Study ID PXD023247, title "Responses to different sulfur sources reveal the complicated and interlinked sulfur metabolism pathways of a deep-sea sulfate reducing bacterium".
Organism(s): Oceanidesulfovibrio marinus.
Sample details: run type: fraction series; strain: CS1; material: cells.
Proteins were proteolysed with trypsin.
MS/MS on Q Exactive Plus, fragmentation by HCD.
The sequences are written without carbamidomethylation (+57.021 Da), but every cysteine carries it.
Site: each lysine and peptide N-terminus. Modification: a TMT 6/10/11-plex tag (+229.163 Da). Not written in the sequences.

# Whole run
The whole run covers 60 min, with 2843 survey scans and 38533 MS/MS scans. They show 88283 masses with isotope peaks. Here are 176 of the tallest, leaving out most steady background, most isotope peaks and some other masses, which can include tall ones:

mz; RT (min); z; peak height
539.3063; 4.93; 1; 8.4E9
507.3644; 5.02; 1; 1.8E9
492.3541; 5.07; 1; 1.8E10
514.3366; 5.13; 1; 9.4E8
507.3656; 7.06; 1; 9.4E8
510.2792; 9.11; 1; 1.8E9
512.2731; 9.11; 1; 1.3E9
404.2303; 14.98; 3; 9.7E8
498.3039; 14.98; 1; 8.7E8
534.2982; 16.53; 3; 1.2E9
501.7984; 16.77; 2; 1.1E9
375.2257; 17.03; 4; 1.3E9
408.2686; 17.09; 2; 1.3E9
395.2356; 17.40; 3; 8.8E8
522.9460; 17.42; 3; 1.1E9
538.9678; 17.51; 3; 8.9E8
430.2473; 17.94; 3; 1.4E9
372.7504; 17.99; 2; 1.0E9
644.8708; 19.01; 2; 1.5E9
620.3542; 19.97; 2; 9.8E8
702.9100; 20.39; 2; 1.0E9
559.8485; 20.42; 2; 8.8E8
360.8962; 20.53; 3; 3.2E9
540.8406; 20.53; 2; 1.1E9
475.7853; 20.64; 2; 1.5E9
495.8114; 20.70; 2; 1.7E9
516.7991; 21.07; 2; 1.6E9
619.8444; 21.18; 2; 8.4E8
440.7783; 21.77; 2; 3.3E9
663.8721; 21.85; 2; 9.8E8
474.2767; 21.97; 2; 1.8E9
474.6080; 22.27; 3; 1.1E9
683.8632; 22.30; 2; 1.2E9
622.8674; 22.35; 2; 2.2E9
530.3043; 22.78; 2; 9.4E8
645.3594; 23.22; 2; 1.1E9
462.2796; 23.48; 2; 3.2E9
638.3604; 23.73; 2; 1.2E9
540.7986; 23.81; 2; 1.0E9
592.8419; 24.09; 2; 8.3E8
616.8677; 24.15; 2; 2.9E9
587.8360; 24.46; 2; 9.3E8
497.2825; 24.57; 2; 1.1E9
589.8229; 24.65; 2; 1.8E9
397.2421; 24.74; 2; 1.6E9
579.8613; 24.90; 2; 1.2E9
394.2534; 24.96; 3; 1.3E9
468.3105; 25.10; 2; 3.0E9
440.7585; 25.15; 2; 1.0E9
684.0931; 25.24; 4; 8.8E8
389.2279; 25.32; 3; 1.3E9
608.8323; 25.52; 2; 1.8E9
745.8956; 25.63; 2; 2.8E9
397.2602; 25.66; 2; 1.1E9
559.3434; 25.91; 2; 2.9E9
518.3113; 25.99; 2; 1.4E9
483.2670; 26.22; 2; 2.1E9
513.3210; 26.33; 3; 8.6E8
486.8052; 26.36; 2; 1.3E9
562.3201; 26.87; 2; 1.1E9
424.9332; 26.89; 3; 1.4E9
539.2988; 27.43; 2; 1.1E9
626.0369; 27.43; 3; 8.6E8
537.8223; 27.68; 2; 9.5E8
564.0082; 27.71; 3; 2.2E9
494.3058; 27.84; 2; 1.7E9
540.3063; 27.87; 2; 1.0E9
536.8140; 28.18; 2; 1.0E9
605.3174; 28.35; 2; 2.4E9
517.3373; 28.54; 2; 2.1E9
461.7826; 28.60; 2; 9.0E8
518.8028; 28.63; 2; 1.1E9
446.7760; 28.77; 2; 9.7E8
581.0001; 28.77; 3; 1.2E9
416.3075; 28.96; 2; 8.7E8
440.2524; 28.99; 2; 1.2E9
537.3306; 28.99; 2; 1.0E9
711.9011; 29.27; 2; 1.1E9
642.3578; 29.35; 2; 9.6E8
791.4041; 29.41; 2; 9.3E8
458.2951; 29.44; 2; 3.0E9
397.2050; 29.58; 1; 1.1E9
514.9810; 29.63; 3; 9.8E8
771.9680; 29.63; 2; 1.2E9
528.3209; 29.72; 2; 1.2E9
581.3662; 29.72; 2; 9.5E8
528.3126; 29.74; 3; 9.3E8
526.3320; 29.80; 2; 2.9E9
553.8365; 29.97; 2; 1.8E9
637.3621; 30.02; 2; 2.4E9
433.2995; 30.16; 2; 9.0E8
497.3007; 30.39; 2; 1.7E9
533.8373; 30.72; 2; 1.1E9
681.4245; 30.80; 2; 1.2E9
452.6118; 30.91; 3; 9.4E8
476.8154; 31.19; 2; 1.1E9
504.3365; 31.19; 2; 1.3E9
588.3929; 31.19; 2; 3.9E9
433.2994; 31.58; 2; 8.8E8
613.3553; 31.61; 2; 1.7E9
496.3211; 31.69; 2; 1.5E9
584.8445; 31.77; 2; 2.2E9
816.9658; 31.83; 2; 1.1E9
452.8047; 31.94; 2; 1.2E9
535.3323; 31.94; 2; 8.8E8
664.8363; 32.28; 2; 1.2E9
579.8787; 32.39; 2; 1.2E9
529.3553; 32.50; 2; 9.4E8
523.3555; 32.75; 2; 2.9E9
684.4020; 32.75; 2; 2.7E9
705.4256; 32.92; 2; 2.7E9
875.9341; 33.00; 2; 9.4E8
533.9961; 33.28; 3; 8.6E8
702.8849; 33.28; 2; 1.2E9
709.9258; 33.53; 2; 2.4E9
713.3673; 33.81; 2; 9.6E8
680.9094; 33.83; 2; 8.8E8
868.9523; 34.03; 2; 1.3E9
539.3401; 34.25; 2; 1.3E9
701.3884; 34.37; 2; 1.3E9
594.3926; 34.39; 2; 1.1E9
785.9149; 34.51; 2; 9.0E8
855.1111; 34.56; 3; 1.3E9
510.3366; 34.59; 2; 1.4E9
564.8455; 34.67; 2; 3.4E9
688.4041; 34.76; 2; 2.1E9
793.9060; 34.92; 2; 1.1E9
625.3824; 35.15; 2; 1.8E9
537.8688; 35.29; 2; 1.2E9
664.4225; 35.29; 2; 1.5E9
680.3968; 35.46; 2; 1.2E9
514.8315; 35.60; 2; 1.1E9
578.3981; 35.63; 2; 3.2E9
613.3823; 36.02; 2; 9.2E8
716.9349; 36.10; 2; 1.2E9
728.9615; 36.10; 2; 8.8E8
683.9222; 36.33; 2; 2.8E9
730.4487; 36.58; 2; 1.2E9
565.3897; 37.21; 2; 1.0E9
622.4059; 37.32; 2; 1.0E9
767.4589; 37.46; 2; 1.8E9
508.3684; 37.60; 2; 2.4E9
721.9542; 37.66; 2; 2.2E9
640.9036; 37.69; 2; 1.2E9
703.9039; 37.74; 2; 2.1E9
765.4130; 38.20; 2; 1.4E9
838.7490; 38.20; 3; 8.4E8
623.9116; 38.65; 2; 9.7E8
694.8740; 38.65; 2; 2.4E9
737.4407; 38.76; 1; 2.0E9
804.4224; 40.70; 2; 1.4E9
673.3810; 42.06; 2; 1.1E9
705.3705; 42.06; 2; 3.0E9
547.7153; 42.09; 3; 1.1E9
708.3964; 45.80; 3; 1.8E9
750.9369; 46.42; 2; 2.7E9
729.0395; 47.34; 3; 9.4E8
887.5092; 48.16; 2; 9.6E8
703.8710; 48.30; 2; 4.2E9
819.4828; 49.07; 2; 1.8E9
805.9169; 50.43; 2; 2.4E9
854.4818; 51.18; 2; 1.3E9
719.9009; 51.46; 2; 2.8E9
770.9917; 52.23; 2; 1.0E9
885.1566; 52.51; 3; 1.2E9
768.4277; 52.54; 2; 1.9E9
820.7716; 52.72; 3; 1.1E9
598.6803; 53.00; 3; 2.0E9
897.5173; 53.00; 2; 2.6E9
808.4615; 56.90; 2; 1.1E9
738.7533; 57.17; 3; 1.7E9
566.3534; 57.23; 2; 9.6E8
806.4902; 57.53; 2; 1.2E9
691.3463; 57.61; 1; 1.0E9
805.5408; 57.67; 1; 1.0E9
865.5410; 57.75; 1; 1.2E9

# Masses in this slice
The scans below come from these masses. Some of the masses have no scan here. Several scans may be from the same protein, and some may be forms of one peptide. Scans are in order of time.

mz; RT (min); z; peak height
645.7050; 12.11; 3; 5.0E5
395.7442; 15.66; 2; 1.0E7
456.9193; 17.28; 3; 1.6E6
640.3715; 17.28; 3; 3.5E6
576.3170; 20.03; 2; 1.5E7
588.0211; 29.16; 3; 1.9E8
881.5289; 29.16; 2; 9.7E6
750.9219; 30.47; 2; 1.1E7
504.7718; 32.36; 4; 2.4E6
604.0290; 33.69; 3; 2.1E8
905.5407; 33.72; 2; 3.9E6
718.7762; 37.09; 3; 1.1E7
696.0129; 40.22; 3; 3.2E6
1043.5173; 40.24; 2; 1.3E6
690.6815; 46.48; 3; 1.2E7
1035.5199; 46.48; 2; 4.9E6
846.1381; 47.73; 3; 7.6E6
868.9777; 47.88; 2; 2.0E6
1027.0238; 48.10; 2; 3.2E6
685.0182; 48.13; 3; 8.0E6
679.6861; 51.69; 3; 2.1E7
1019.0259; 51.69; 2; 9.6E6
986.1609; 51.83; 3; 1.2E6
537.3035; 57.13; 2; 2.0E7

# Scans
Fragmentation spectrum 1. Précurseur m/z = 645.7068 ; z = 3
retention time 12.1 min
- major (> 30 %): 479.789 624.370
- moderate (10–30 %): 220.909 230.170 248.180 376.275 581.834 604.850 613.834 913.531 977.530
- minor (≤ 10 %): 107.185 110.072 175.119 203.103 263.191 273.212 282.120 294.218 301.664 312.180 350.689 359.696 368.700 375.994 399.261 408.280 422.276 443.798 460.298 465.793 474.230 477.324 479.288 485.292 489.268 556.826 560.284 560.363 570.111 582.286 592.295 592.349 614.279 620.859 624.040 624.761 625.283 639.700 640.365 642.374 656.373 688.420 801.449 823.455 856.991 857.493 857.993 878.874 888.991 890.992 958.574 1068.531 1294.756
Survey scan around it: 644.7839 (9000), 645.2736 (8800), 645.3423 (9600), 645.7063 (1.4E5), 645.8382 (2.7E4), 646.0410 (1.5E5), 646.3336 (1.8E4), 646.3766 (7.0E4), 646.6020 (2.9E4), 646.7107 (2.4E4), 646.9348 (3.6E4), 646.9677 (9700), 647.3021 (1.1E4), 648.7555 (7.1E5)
Assignment: KQQDPGAGAM(ox)TK (99%)
Fragment ions: 230.170 -> tag ion | 294.218 -> b1++ | 376.275 -> y1 | 422.276 -> b3++ | 460.298 -> y2-NH3 | 477.324 -> y2 | 479.789 -> b4++ | 489.268 -> y8++ | 556.826 -> b6++ | 560.363 -> y3-CH4SO | 592.349 -> b7++ | 620.859 -> b8++ | 624.370 -> p-CH4SO+++ | 639.700 -> p-H2O+++ | 656.373 -> b9++ | 688.420 -> y5-CH4SO | 823.455 -> y6 | 913.531 -> y8-CH4SO | 958.574 -> b4 | 977.530 -> y8

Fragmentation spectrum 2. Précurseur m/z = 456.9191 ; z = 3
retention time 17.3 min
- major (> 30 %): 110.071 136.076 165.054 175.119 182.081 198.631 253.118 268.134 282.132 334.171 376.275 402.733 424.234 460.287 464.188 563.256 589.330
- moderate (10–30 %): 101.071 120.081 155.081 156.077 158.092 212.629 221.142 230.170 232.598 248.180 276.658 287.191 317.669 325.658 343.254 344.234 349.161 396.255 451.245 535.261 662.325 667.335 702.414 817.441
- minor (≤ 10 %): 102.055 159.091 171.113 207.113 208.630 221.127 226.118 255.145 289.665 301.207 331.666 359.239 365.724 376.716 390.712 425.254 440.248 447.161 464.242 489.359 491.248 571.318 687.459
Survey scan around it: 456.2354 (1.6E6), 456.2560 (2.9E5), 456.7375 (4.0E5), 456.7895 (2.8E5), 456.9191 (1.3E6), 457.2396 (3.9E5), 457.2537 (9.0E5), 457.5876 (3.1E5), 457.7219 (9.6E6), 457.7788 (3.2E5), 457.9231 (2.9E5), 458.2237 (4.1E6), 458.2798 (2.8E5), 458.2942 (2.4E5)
Assignment: GHQDLETALR (99%)
Fragment ions: 101.071 -> imm Q | 102.055 -> imm E | 110.071 -> imm H | 158.092 -> y1-NH3 | 175.119 -> y1 | 212.629 -> b2++ | 230.170 -> tag ion | 276.658 -> b3++ | 287.191 -> b1 | 325.658 -> b4-NH3++ | 334.171 -> b4++ | 359.239 -> y3 | 390.712 -> b5++ | 396.255 -> a2 | 451.245 -> p-NH3+++ | 460.287 -> y4 | 571.318 -> y5-H2O | 589.330 -> y5 | 667.335 -> b4 | 702.414 -> y6 | 817.441 -> y7

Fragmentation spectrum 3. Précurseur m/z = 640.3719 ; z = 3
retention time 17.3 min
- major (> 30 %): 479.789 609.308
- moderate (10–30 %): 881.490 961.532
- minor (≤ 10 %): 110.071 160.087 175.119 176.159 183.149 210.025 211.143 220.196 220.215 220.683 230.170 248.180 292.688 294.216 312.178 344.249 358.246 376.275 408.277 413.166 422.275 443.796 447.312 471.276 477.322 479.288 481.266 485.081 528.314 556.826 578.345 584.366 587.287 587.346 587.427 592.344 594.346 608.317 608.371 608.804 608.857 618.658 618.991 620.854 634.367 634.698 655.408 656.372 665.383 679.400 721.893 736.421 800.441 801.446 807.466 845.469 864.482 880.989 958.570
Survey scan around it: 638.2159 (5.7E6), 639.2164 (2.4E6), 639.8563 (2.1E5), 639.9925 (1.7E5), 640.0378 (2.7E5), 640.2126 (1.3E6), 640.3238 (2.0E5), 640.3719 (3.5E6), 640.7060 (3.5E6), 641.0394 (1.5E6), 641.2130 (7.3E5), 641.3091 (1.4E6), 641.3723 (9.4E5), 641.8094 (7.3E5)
Relative to scan 1, this peptide measures about 16.00 Da lighter. The peaks in common include that scan's b4, b4++, b6++, b7++, b8++, b9++, y1 and y2. Moved by the same mass, divided by the ion's charge: scan 1's y8 to 961.532, y8++ to 481.266.
Assignment: KQQDPGAGAMTK (99%)
Fragment ions: 230.170 -> tag ion | 294.216 -> b1++ | 358.246 -> b2++ | 376.275 -> y1 | 422.275 -> b3++ | 471.276 -> b4-NH3++ | 477.322 -> y2 | 479.789 -> b4++ | 481.266 -> y8++ | 528.314 -> b5++ | 556.826 -> b6++ | 587.427 -> b1 | 592.344 -> b7++ | 620.854 -> b8++ | 634.367 -> p-H2O+++ | 634.698 -> p-NH3+++ | 656.372 -> b9++ | 679.400 -> y4 | 721.893 -> b10++ | 736.421 -> y5 | 864.482 -> y7 | 958.570 -> b4 | 961.532 -> y8

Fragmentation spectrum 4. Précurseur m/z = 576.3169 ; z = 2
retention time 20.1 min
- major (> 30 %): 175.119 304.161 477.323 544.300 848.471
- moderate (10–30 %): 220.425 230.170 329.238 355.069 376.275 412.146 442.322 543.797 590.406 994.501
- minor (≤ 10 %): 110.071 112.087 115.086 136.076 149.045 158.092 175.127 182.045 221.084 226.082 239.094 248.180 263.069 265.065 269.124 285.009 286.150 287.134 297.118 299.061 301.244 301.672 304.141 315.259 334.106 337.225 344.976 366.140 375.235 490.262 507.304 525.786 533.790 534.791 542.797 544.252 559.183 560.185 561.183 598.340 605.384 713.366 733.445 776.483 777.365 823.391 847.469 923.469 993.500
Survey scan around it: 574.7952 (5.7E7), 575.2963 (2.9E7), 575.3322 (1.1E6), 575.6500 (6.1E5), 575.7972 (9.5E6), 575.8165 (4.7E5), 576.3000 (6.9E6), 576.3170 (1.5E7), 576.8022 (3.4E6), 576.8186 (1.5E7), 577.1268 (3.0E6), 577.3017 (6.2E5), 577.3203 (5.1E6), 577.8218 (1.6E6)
Assignment: VLYQDER (98%)
Fragment ions: 112.087 -> imm R-NH3 | 136.076 -> imm Y | 158.092 -> y1-NH3 | 175.119 -> y1 | 230.170 -> tag ion | 286.150 -> y2-H2O | 287.134 -> y2-NH3 | 301.244 -> a1 | 304.161 -> y2 | 329.238 -> b1 | 442.322 -> b2 | 605.384 -> b3 | 733.445 -> b4 | 823.391 -> y6 | 848.471 -> b5

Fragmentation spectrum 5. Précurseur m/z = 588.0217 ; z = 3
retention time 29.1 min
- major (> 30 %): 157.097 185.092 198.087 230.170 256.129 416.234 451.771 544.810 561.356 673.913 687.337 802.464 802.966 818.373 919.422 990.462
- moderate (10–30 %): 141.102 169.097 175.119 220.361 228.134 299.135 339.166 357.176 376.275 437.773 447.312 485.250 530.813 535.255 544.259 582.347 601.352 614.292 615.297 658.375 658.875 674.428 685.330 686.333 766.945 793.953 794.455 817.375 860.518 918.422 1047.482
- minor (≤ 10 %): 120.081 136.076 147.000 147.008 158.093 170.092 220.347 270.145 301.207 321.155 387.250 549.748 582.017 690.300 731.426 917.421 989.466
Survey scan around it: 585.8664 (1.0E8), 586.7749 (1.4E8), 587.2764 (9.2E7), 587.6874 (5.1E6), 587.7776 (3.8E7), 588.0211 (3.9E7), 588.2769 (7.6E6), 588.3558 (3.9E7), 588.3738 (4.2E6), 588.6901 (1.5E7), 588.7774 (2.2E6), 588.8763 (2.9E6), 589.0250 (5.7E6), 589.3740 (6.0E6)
Assignment: ADKEWINAK (99%)
Fragment ions: 230.170 -> tag ion | 301.207 -> b1 | 376.275 -> y1 | 387.250 -> b3++ | 416.234 -> b2 | 447.312 -> y2 | 451.771 -> b4++ | 485.250 -> internal WINA | 544.810 -> b5++ | 561.356 -> y3 | 582.017 -> p-H2O+++ | 582.347 -> p-NH3+++ | 601.352 -> b6++ | 658.375 -> b7++ | 658.875 -> b7++ M+1 | 673.913 -> y7++ | 731.426 -> y8++ | 860.518 -> y5

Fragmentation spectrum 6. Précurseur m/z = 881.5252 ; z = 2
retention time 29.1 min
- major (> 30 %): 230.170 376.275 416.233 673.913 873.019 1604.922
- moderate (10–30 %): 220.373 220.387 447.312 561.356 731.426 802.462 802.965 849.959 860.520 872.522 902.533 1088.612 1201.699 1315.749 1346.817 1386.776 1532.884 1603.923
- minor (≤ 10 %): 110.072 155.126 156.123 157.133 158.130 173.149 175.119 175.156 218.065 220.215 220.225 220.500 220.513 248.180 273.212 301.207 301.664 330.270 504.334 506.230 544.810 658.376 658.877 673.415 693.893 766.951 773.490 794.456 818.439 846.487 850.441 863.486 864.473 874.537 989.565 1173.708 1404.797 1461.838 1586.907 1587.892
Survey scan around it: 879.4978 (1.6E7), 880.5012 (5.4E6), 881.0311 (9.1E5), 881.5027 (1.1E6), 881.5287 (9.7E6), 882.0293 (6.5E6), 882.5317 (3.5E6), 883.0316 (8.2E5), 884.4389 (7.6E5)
The same neutral mass as scan 5, at another charge and at about the same time. The peaks in common include scan 5's b5++, b7++, y1, y2, y3, y5, y7++ and y8++.
Assignment: ADKEWINAK (99%)
Fragment ions: 230.170 -> tag ion | 273.212 -> a1 | 301.207 -> b1 | 376.275 -> y1 | 416.233 -> b2 | 447.312 -> y2 | 544.810 -> b5++ | 561.356 -> y3 | 658.376 -> b7++ | 658.877 -> b7++ M+1 | 673.913 -> y7++ | 693.893 -> b8++ | 731.426 -> y8++ | 773.490 -> b3 | 860.520 -> y5 | 872.522 -> p-H2O++ | 873.019 -> p-NH3++ | 874.537 -> a4 | 902.533 -> b4 | 989.565 -> y6 | 1088.612 -> b5 | 1173.708 -> a6 | 1201.699 -> b6 | 1315.749 -> b7 | 1346.817 -> y7 | 1386.776 -> b8 | 1461.838 -> y8

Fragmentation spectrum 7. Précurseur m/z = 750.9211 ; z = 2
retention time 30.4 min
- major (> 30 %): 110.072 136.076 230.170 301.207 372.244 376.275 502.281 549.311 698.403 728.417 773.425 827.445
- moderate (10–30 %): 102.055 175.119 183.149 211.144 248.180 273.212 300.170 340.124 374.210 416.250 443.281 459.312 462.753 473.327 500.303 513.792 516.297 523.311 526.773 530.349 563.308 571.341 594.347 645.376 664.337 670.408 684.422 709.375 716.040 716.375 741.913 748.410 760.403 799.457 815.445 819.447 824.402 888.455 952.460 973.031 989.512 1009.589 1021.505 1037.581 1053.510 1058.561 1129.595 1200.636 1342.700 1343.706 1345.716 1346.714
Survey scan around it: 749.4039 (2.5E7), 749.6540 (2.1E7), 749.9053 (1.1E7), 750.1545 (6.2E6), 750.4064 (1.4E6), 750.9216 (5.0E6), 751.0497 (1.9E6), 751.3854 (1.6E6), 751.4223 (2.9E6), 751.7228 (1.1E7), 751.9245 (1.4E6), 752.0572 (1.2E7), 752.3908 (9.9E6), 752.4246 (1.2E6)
Assignment: AAAGIDSIAQAAGR (99%)
Fragment ions: 175.119 -> y1 | 230.170 -> tag ion | 273.212 -> a1 | 301.207 -> b1 | 372.244 -> b2 | 443.281 -> b3 | 500.303 -> b4 | 728.417 -> b6 | 741.913 -> p-H2O++ | 773.425 -> y8 | 815.445 -> b7 | 888.455 -> y9 | 1058.561 -> y11 | 1129.595 -> y12 | 1200.636 -> y13

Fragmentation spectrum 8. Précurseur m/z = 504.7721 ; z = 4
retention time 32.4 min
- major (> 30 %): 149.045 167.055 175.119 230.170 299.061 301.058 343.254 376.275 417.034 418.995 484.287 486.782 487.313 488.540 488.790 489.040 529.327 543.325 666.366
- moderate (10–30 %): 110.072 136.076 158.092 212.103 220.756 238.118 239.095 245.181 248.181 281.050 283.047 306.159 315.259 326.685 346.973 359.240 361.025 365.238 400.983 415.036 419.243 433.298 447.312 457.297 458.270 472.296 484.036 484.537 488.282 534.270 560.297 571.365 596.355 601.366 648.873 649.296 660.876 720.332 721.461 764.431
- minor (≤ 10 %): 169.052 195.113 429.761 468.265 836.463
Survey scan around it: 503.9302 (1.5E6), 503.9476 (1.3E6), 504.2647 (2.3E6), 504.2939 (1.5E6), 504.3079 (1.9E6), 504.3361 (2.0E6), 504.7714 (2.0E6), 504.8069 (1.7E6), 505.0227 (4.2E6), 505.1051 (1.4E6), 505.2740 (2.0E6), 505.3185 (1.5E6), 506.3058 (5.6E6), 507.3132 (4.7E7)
Assignment: ILAGHHGGLPNADDLMR (99%)
Fragment ions: 110.072 -> imm H | 158.092 -> y1-NH3 | 175.119 -> y1 | 230.170 -> tag ion | 306.159 -> y2 | 315.259 -> a1 | 343.254 -> b1 | 419.243 -> y3 | 429.761 -> b6++ | 458.270 -> b7++ | 486.782 -> b8++ | 534.270 -> y4 | 543.325 -> b9++ | 648.873 -> b11++ | 649.296 -> y5 | 720.332 -> y6 | 721.461 -> b5

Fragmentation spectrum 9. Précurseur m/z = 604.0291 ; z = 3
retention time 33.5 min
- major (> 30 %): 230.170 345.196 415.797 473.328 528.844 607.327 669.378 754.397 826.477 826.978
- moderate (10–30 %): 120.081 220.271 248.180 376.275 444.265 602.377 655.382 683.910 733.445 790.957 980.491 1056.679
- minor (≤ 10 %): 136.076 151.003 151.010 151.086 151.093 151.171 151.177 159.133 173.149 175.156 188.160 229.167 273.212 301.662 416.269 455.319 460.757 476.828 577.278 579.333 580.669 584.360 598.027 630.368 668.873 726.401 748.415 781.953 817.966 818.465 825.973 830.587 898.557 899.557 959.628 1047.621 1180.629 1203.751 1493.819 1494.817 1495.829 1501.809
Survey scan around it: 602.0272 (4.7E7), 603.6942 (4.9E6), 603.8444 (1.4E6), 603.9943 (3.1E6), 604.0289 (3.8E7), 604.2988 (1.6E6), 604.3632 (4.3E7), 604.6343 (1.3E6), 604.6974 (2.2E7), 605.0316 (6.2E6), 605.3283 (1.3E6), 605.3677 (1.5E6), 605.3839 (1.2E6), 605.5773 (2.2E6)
Assignment: DVYFPEKPK (99%)
Fragment ions: 120.081 -> imm F | 136.076 -> imm Y | 230.170 -> tag ion | 345.196 -> b1 | 376.275 -> y1 | 415.797 -> y3++ | 416.269 -> a2 | 444.265 -> b2 | 455.319 -> y2-H2O | 473.328 -> y2 | 528.844 -> y5++ | 579.333 -> a3 | 584.360 -> internal PEK | 598.027 -> p-H2O+++ | 602.377 -> y6++ | 607.327 -> b3 | 669.378 -> b7++ | 683.910 -> y7++ | 726.401 -> a4 | 733.445 -> y8++ | 754.397 -> b4 | 830.587 -> y3 | 959.628 -> y4 | 980.491 -> b6 | 1056.679 -> y5 | 1203.751 -> y6

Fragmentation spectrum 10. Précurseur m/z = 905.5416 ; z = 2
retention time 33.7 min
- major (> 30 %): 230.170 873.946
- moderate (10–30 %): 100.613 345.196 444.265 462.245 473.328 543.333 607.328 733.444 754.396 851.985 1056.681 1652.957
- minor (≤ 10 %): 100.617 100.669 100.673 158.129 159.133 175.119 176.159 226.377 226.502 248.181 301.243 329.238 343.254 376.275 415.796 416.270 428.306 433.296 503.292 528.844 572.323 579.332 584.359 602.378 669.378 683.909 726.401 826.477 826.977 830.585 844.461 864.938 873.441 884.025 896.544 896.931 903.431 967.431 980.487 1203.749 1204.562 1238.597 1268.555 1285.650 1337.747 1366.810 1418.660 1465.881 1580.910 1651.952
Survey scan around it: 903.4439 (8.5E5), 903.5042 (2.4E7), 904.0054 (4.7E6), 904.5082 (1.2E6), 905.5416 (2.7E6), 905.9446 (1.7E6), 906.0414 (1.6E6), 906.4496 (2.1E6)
Same neutral mass as scan 9, in a different charge state and at about the same time. Recurring here: that scan's y2, y3, y5, y5++, y6, y6++, y7++ and y8++.
Assignment: DVYFPEKPK (99%)
Fragment ions: 230.170 -> tag ion | 345.196 -> b1 | 376.275 -> y1 | 416.270 -> a2 | 444.265 -> b2 | 473.328 -> y2 | 528.844 -> y5++ | 579.332 -> a3 | 584.359 -> internal PEK | 602.378 -> y6++ | 607.328 -> b3 | 669.378 -> b7++ | 683.909 -> y7++ | 726.401 -> a4 | 733.444 -> y8++ | 754.396 -> b4 | 830.585 -> y3 | 980.487 -> b6 | 1056.681 -> y5 | 1203.749 -> y6 | 1337.747 -> b7 | 1366.810 -> y7 | 1465.881 -> y8

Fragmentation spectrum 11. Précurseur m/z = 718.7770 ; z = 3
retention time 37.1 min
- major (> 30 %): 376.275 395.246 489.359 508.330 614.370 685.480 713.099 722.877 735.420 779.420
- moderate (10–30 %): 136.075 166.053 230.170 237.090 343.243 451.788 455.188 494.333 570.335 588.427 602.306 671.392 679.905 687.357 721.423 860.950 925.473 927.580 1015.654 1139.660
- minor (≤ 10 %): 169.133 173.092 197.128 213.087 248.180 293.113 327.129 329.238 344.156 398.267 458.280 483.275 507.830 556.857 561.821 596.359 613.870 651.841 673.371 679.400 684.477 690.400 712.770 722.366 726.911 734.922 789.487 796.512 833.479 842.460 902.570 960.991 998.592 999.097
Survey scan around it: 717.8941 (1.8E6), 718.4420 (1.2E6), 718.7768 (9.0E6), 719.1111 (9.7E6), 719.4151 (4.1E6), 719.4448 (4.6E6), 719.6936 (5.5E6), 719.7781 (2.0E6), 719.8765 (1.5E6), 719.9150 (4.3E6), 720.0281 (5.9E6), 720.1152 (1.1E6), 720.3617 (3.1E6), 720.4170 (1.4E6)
Assignment: SKDLLPDNQPVLK (99%)
Fragment ions: 169.133 -> internal PV-CO | 197.128 -> internal PV | 213.087 -> internal PD | 230.170 -> tag ion | 327.129 -> internal PDN | 343.243 -> y4++ | 376.275 -> y1 | 395.246 -> b3++ | 451.788 -> b4++ | 455.188 -> internal PDNQ | 489.359 -> y2 | 508.330 -> b5++ | 556.857 -> b6++ | 561.821 -> y8-NH3++ | 570.335 -> y8++ | 588.427 -> y3 | 614.370 -> b7++ | 671.392 -> b8++ | 685.480 -> y4 | 712.770 -> p-H2O+++ | 713.099 -> p-NH3+++ | 726.911 -> b9-NH3++ | 735.420 -> b9++ | 789.487 -> b3 | 796.512 -> y5-NH3 | 833.479 -> b11++ | 902.570 -> b4 | 927.580 -> y6 | 1015.654 -> b5 | 1139.660 -> y8

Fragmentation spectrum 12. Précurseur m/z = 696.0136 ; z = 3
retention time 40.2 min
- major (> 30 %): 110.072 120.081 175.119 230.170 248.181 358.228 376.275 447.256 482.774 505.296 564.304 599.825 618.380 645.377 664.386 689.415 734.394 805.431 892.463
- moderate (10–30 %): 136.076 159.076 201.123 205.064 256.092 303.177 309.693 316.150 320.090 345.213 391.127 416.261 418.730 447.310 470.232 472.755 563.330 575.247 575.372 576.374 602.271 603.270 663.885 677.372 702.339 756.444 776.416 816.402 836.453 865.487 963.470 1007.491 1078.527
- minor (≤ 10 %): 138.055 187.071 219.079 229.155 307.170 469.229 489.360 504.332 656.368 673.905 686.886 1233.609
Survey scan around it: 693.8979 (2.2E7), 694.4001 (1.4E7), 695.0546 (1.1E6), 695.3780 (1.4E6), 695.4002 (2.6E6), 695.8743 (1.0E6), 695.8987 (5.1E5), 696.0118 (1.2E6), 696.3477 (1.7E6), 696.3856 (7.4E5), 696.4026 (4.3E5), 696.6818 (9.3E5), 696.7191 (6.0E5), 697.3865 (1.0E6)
Assignment: QFLAM(ox)GDADSAGNFLQR (99%)
Fragment ions: 120.081 -> imm F | 175.119 -> y1 | 230.170 -> tag ion | 303.177 -> y2 | 320.090 -> internal M(ox)GD | 358.228 -> b1 | 391.127 -> internal AM(ox)GD | 416.261 -> y3 | 505.296 -> b2 | 563.330 -> y4 | 618.380 -> b3 | 677.372 -> y5 | 689.415 -> b4 | 734.394 -> y6 | 805.431 -> y7 | 836.453 -> b5 | 892.463 -> y8 | 1007.491 -> y9 | 1078.527 -> y10

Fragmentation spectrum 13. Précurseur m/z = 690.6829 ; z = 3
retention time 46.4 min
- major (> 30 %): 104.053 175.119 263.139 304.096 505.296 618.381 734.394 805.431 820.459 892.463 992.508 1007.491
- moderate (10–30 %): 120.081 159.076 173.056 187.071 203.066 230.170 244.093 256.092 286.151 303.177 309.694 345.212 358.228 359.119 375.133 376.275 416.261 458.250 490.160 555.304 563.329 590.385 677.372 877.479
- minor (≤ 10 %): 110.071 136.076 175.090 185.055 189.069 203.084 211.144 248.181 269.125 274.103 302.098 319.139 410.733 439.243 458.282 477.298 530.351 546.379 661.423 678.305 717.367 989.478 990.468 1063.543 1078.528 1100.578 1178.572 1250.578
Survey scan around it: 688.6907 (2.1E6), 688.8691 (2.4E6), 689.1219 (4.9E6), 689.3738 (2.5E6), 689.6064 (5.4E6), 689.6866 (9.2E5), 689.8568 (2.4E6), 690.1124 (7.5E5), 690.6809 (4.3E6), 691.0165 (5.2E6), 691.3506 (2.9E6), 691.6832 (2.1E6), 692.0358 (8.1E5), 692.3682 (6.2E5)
Compared with scan 12, this peptide measures about 15.99 Da lighter. Recurring here: that scan's y3, y4, y5, y6, y7, y8, y9 and y10. Shifted by that mass: that scan's b5 to 820.459.
Assignment: QFLAMGDADSAGNFLQR (99%)
Fragment ions: 104.053 -> imm M | 120.081 -> imm F | 159.076 -> internal SA | 173.056 -> internal GD | 175.090 -> internal AM-CO | 175.119 -> y1 | 185.055 -> internal DS-H2O | 187.071 -> internal DA | 189.069 -> internal MG | 203.066 -> internal DS | 203.084 -> internal AM | 230.170 -> tag ion | 244.093 -> internal GDA | 256.092 -> internal ADS-H2O | 274.103 -> internal ADS | 286.151 -> y2-NH3 | 302.098 -> internal DAD | 303.177 -> y2 | 304.096 -> internal MGD | 319.139 -> internal GNF | 358.228 -> b1 | 359.119 -> internal GDAD | 375.133 -> internal AMGD | 416.261 -> y3 | 477.298 -> a2 | 505.296 -> b2 | 563.329 -> y4 | 590.385 -> a3 | 618.381 -> b3 | 677.372 -> y5 | 717.367 -> y6-NH3 | 734.394 -> y6 | 805.431 -> y7 | 820.459 -> b5 | 877.479 -> b6 | 892.463 -> y8 | 989.478 -> y9-H2O | 990.468 -> y9-NH3 | 992.508 -> b7 | 1007.491 -> y9 | 1063.543 -> b8 | 1078.528 -> y10 | 1178.572 -> b9 | 1250.578 -> y12

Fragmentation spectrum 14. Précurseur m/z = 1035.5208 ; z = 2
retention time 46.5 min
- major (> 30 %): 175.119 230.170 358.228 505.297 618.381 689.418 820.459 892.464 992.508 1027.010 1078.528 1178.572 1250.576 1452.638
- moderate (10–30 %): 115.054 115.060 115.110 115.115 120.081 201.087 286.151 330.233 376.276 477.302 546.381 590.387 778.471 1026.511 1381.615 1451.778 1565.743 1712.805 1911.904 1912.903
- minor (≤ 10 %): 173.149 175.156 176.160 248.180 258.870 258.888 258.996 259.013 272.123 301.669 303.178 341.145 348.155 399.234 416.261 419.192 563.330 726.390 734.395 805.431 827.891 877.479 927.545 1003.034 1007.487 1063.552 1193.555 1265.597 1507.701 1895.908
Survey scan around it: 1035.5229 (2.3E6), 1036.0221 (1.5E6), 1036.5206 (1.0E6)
The same neutral mass as scan 13, at another charge and at about the same time. Recurring here: scan 13's y3, y4, y6, y7, y8, y9, y10 and y12.
Assignment: QFLAMGDADSAGNFLQR (99%)
Fragment ions: 120.081 -> imm F | 175.119 -> y1 | 230.170 -> tag ion | 286.151 -> y2-NH3 | 303.178 -> y2 | 330.233 -> a1 | 358.228 -> b1 | 399.234 -> y3-NH3 | 416.261 -> y3 | 477.302 -> a2 | 505.297 -> b2 | 563.330 -> y4 | 590.387 -> a3 | 618.381 -> b3 | 689.418 -> b4 | 734.395 -> y6 | 805.431 -> y7 | 820.459 -> b5 | 877.479 -> b6 | 892.464 -> y8 | 992.508 -> b7 | 1007.487 -> y9 | 1026.511 -> p-H2O++ | 1027.010 -> p-NH3++ | 1063.552 -> b8 | 1078.528 -> y10 | 1178.572 -> b9 | 1193.555 -> y11 | 1250.576 -> y12 | 1265.597 -> b10 | 1381.615 -> y13 | 1507.701 -> b13 | 1565.743 -> y15 | 1712.805 -> y16 | 1895.908 -> b16

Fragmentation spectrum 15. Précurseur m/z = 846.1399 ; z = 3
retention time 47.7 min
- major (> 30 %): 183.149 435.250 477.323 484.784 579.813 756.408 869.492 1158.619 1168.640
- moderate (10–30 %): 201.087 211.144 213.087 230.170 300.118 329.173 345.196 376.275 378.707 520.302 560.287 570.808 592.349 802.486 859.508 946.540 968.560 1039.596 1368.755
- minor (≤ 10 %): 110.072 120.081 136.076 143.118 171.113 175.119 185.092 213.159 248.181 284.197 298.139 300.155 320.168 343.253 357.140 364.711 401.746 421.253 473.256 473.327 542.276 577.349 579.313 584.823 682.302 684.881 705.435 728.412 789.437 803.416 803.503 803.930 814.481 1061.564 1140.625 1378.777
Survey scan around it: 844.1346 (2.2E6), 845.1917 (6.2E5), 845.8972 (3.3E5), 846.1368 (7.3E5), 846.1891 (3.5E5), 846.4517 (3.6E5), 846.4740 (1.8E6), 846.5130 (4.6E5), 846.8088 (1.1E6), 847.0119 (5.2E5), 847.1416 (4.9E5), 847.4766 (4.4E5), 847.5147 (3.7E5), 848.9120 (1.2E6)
Assignment: N(deam)GASPVLVAEPIPDSGPLDTK (99%)
Fragment ions: 143.118 -> internal VA-CO | 171.113 -> internal VA | 183.149 -> internal PI-CO | 185.092 -> internal SP | 201.087 -> internal AE | 211.144 -> internal PI | 213.087 -> internal PD | 213.159 -> internal VL | 230.170 -> tag ion | 284.197 -> internal LVA | 298.139 -> internal AEP | 300.118 -> internal PDS | 300.155 -> internal VAE | 345.196 -> b1 | 357.140 -> internal PDSG | 376.275 -> y1 | 401.746 -> y5++ | 421.253 -> y6-H2O++ | 473.256 -> b3 | 477.323 -> y2 | 542.276 -> b4-H2O | 560.287 -> b4 | 570.808 -> y9-H2O++ | 579.813 -> y9++ | 592.349 -> y3 | 684.881 -> y11++ | 705.435 -> y4 | 728.412 -> a6 | 756.408 -> b6 | 802.486 -> y5 | 859.508 -> y6 | 869.492 -> b7 | 946.540 -> y7 | 968.560 -> b8 | 1039.596 -> b9 | 1061.564 -> y8 | 1158.619 -> y9 | 1168.640 -> b10 | 1368.755 -> y11 | 1378.777 -> b12

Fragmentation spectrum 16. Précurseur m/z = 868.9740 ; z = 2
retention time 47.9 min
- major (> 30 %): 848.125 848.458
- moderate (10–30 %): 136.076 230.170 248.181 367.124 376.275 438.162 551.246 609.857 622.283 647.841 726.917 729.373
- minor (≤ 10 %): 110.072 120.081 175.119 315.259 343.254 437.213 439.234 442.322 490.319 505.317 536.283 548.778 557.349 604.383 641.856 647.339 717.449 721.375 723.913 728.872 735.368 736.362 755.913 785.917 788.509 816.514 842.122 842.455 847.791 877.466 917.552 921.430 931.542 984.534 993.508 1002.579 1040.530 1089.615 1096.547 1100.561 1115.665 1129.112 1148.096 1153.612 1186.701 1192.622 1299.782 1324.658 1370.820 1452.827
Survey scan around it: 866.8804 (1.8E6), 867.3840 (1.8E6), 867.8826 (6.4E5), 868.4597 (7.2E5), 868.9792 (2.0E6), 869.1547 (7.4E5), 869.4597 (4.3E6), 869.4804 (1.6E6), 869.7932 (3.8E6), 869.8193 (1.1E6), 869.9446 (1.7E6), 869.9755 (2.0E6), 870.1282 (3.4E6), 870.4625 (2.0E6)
Assignment: no confident match

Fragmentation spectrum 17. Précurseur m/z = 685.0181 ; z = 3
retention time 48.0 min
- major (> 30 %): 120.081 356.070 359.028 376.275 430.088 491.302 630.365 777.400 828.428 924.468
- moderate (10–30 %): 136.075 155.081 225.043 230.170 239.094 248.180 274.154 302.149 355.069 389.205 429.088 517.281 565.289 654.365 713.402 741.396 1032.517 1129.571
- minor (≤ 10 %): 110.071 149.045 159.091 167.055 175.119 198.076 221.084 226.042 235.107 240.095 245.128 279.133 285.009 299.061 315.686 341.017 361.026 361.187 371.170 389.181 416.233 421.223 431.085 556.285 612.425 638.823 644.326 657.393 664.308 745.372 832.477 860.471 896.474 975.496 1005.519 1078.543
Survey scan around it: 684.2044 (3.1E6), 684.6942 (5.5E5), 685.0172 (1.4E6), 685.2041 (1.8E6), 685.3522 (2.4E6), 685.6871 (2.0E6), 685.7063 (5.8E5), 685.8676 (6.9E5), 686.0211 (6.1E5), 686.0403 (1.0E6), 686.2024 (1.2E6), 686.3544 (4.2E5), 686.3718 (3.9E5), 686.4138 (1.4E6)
Assignment: ADTLM(ox)FPGFSSYDK (99%)
Fragment ions: 120.081 -> imm F | 136.075 -> imm Y | 155.081 -> internal PG | 230.170 -> tag ion | 235.107 -> internal FS | 245.128 -> internal FP | 302.149 -> internal FPG | 376.275 -> y1 | 389.181 -> internal PGFS | 416.233 -> b2 | 491.302 -> y2 | 517.281 -> b3 | 556.285 -> y8-H2O++ | 565.289 -> y8++ | 630.365 -> b4 | 638.823 -> y9++ | 654.365 -> y3 | 713.402 -> b5-CH4SO | 741.396 -> y4 | 777.400 -> b5 | 828.428 -> y5 | 860.471 -> b6-CH4SO | 896.474 -> a6 | 924.468 -> b6 | 975.496 -> y6 | 1032.517 -> y7 | 1078.543 -> b8 | 1129.571 -> y8

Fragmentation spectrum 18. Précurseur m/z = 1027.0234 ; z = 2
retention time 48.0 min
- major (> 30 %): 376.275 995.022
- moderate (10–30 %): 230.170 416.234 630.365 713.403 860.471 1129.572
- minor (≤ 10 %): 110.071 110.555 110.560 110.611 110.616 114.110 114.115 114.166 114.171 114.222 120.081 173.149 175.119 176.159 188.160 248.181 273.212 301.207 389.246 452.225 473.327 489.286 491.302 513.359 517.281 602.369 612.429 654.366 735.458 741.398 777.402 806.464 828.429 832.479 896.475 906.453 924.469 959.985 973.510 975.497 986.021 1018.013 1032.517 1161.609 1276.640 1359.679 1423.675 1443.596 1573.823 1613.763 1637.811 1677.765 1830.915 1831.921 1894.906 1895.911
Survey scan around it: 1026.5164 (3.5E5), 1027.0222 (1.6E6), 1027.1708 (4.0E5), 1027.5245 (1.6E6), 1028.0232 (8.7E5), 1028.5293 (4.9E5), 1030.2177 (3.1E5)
Same neutral mass as scan 17, in a different charge state and at about the same time. Shared peaks include that scan's y1, y2, y3, y4, y5, y6, y7 and y8.
Assignment: ADTLM(ox)FPGFSSYDK (99%)
Fragment ions: 120.081 -> imm F | 230.170 -> tag ion | 273.212 -> a1 | 301.207 -> b1 | 376.275 -> y1 | 416.234 -> b2 | 489.286 -> a3 | 491.302 -> y2 | 517.281 -> b3 | 602.369 -> a4 | 630.365 -> b4 | 654.366 -> y3 | 713.403 -> b5-CH4SO | 741.398 -> y4 | 777.402 -> b5 | 828.429 -> y5 | 860.471 -> b6-CH4SO | 896.475 -> a6 | 906.453 -> b6-H2O | 924.469 -> b6 | 975.497 -> y6 | 995.022 -> p-CH4SO++ | 1018.013 -> p-H2O++ | 1032.517 -> y7 | 1129.572 -> y8 | 1161.609 -> b9-CH4SO | 1276.640 -> y9 | 1359.679 -> y10-CH4SO | 1423.675 -> y10 | 1613.763 -> b13-CH4SO | 1637.811 -> y12 | 1677.765 -> b13

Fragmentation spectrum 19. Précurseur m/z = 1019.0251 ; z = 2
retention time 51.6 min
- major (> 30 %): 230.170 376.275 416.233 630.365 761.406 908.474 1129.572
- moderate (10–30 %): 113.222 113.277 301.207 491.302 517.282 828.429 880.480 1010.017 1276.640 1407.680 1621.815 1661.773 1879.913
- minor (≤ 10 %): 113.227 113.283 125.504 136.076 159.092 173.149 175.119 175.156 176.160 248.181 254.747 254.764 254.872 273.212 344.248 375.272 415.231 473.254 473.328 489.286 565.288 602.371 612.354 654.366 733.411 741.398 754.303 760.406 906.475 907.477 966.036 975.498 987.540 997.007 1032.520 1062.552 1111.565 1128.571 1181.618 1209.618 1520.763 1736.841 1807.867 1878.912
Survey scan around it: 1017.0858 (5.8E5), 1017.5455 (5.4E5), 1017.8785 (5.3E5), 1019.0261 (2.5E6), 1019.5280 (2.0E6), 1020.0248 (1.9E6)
Against scan 18, this peptide measures about 16.00 Da lighter. Recurring here: scan 18's y2, y3, y4, y5, y6, y7, y8 and y9. Moved by the same mass: that scan's b5 to 761.406, b6 to 908.474, b13 to 1661.773, y10 to 1407.680, y12 to 1621.815.
Assignment: ADTLMFPGFSSYDK (99%)
Fragment ions: 136.076 -> imm Y | 230.170 -> tag ion | 273.212 -> a1 | 301.207 -> b1 | 376.275 -> y1 | 416.233 -> b2 | 489.286 -> a3 | 491.302 -> y2 | 517.282 -> b3 | 565.288 -> y8++ | 602.371 -> a4 | 612.354 -> b4-H2O | 630.365 -> b4 | 654.366 -> y3 | 733.411 -> a5 | 741.398 -> y4 | 761.406 -> b5 | 828.429 -> y5 | 880.480 -> a6 | 908.474 -> b6 | 975.498 -> y6 | 1010.017 -> p-H2O++ | 1032.520 -> y7 | 1062.552 -> b8 | 1111.565 -> y8-H2O | 1129.572 -> y8 | 1181.618 -> a9 | 1209.618 -> b9 | 1276.640 -> y9 | 1407.680 -> y10 | 1520.763 -> y11 | 1621.815 -> y12 | 1661.773 -> b13 | 1736.841 -> y13

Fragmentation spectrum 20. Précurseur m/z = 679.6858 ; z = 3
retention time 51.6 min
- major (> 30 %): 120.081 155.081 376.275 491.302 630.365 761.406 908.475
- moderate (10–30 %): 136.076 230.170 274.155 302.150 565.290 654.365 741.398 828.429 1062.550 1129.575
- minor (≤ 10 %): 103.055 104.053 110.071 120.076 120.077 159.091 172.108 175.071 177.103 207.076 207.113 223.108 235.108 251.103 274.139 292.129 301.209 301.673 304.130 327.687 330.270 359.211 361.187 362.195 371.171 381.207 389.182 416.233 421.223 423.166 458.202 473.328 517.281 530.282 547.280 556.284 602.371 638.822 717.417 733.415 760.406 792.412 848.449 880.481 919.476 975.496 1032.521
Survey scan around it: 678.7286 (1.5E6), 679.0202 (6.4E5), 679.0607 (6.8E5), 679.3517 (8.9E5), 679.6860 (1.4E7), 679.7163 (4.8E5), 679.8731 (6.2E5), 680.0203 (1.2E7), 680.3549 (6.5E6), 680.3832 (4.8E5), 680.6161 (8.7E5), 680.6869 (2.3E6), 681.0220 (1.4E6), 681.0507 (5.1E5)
Same neutral mass as scan 19, in a different charge state and at about the same time. The peaks in common include that scan's y2, y3, y4, y5, y6, y7, y8 and y8++.
Assignment: ADTLMFPGFSSYDK (99%)
Fragment ions: 104.053 -> imm M | 120.081 -> imm F | 136.076 -> imm Y | 155.081 -> internal PG | 175.071 -> internal SS | 207.113 -> internal FS-CO | 223.108 -> internal SY-CO | 230.170 -> tag ion | 235.108 -> internal FS | 251.103 -> internal SY | 292.129 -> internal GFS | 301.209 -> b1 | 302.150 -> internal FPG | 327.687 -> y3++ | 362.195 -> y4-H2O++ | 376.275 -> y1 | 389.182 -> internal PGFS | 416.233 -> b2 | 491.302 -> y2 | 517.281 -> b3 | 556.284 -> y8-H2O++ | 565.290 -> y8++ | 602.371 -> a4 | 630.365 -> b4 | 638.822 -> y9++ | 654.365 -> y3 | 733.415 -> a5 | 741.398 -> y4 | 761.406 -> b5 | 828.429 -> y5 | 880.481 -> a6 | 908.475 -> b6 | 975.496 -> y6 | 1032.521 -> y7 | 1062.550 -> b8 | 1129.575 -> y8

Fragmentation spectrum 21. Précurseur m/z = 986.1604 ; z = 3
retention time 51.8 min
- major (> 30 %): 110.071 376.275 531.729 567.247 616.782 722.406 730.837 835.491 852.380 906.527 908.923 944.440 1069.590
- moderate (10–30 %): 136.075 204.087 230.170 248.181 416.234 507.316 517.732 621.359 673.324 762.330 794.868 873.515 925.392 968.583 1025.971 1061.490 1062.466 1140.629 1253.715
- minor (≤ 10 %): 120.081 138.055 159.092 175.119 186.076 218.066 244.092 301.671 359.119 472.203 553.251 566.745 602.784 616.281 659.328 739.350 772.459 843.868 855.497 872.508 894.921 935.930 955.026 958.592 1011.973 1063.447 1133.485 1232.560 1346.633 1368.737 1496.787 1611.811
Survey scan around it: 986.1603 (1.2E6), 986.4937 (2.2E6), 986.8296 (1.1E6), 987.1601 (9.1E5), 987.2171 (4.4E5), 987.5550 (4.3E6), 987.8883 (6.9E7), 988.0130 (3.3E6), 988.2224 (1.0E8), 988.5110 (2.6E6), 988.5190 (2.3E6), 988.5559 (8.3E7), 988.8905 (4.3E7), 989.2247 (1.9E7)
Assignment: AN(deam)CGEYHAVIDQDLAYALTNMK (98%)
Fragment ions: 110.071 -> imm H | 136.075 -> imm Y | 230.170 -> tag ion | 244.092 -> internal DQ | 359.119 -> internal DQD | 376.275 -> y1 | 416.234 -> b2 | 472.203 -> internal IDQD | 507.316 -> y2 | 531.729 -> b7++ | 567.247 -> b8++ | 616.782 -> b9++ | 621.359 -> y3 | 673.324 -> b10++ | 722.406 -> y4 | 730.837 -> b11++ | 762.330 -> b5 | 794.868 -> b12++ | 835.491 -> y5 | 843.868 -> b13-NH3++ | 852.380 -> b13++ | 906.527 -> y6 | 908.923 -> b14++ | 925.392 -> b6 | 935.930 -> b15-NH3++ | 944.440 -> b15++ | 1025.971 -> b16++ | 1061.490 -> b17++ | 1069.590 -> y7 | 1133.485 -> b8 | 1140.629 -> y8 | 1232.560 -> b9 | 1253.715 -> y9 | 1368.737 -> y10 | 1496.787 -> y11 | 1611.811 -> y12

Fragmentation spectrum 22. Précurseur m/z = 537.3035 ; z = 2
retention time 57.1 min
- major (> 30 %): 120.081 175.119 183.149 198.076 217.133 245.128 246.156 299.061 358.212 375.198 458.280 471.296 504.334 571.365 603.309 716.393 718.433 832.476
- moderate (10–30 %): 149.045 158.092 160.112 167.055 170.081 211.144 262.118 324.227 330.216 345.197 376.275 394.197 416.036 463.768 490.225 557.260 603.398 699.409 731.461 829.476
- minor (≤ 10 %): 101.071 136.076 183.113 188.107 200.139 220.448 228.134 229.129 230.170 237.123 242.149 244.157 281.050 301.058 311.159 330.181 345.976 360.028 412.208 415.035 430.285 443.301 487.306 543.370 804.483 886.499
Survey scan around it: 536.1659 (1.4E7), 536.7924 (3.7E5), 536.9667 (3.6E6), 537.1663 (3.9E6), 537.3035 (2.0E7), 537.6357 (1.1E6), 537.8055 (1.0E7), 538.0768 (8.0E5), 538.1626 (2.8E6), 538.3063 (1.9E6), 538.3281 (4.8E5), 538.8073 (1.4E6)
Assignment: none found

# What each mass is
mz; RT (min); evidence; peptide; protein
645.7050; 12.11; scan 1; KQQDPGAGAM(ox)TK; Tetratricopeptide repeat protein (A0A6P1ZIW5)
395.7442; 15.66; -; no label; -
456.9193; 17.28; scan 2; GHQDLETALR; Tetratricopeptide repeat protein (A0A6P1ZIW5)
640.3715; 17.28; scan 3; KQQDPGAGAMTK; Tetratricopeptide repeat protein (A0A6P1ZIW5)
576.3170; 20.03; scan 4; VLYQDER; Uncharacterized protein (A0A6P1ZJE1)
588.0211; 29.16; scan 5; ADKEWINAK; Uncharacterized protein (A0A6P1ZJE1)
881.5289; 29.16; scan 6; ADKEWINAK; Uncharacterized protein (A0A6P1ZJE1)
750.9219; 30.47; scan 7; AAAGIDSIAQAAGR; CRISPR-associated helicase/endonuclease Cas3 (A0A6P1ZAP1)
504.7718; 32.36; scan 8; ILAGHHGGLPNADDLMR; CRISPR-associated helicase/endonuclease Cas3 (A0A6P1ZAP1)
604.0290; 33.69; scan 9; DVYFPEKPK; Uncharacterized protein (A0A6P1ZJE1)
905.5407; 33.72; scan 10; DVYFPEKPK; Uncharacterized protein (A0A6P1ZJE1)
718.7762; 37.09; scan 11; SKDLLPDNQPVLK; Uncharacterized protein (A0ABX6NJU7)
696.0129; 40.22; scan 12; QFLAM(ox)GDADSAGNFLQR; Tetratricopeptide repeat protein (A0A6P1ZIW5)
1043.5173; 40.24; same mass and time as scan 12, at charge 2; QFLAM(ox)GDADSAGNFLQR; Tetratricopeptide repeat protein (A0A6P1ZIW5)
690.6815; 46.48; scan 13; QFLAMGDADSAGNFLQR; Tetratricopeptide repeat protein (A0A6P1ZIW5)
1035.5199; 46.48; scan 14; QFLAMGDADSAGNFLQR; Tetratricopeptide repeat protein (A0A6P1ZIW5)
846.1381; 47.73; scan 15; N(deam)GASPVLVAEPIPDSGPLDTK; Uncharacterized protein (A0ABX6NJU7)
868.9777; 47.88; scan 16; no label; -
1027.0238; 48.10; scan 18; ADTLM(ox)FPGFSSYDK; Uncharacterized protein (A0ABX6NJU7)
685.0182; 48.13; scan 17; ADTLM(ox)FPGFSSYDK; Uncharacterized protein (A0ABX6NJU7)
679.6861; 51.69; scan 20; ADTLMFPGFSSYDK; Uncharacterized protein (A0ABX6NJU7)
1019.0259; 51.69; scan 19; ADTLMFPGFSSYDK; Uncharacterized protein (A0ABX6NJU7)
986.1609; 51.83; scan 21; AN(deam)CGEYHAVIDQDLAYALTNMK; Uncharacterized protein (A0A6P1ZJE1)
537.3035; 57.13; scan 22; no label; -

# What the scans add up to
- Scans 1, 2, 3, 12, 13 and 14: 3 peptides of Tetratricopeptide repeat protein (DQK91_13030, A0A6P1ZIW5). These scans cover residues 19-30, 143-159 and 222-231 of its 276 residues.
- Scans 4, 5, 6, 9, 10 and 21: 4 peptides of Uncharacterized protein (DQK91_03085, A0A6P1ZJE1). These scans cover residues 26-34, 37-43, 56-64 and 101-122 of its 159 residues.
- Scans 7 and 8: 2 peptides of CRISPR-associated helicase/endonuclease Cas3 (DQK91_21330, A0A6P1ZAP1). These scans cover residues 101-117 and 534-547 of its 737 residues.
- Scans 11, 15, 17, 18, 19 and 20: 3 peptides of Uncharacterized protein (E8L03_19275, A0ABX6NJU7). These scans cover residues 70-82 and 104-138 of its 188 residues.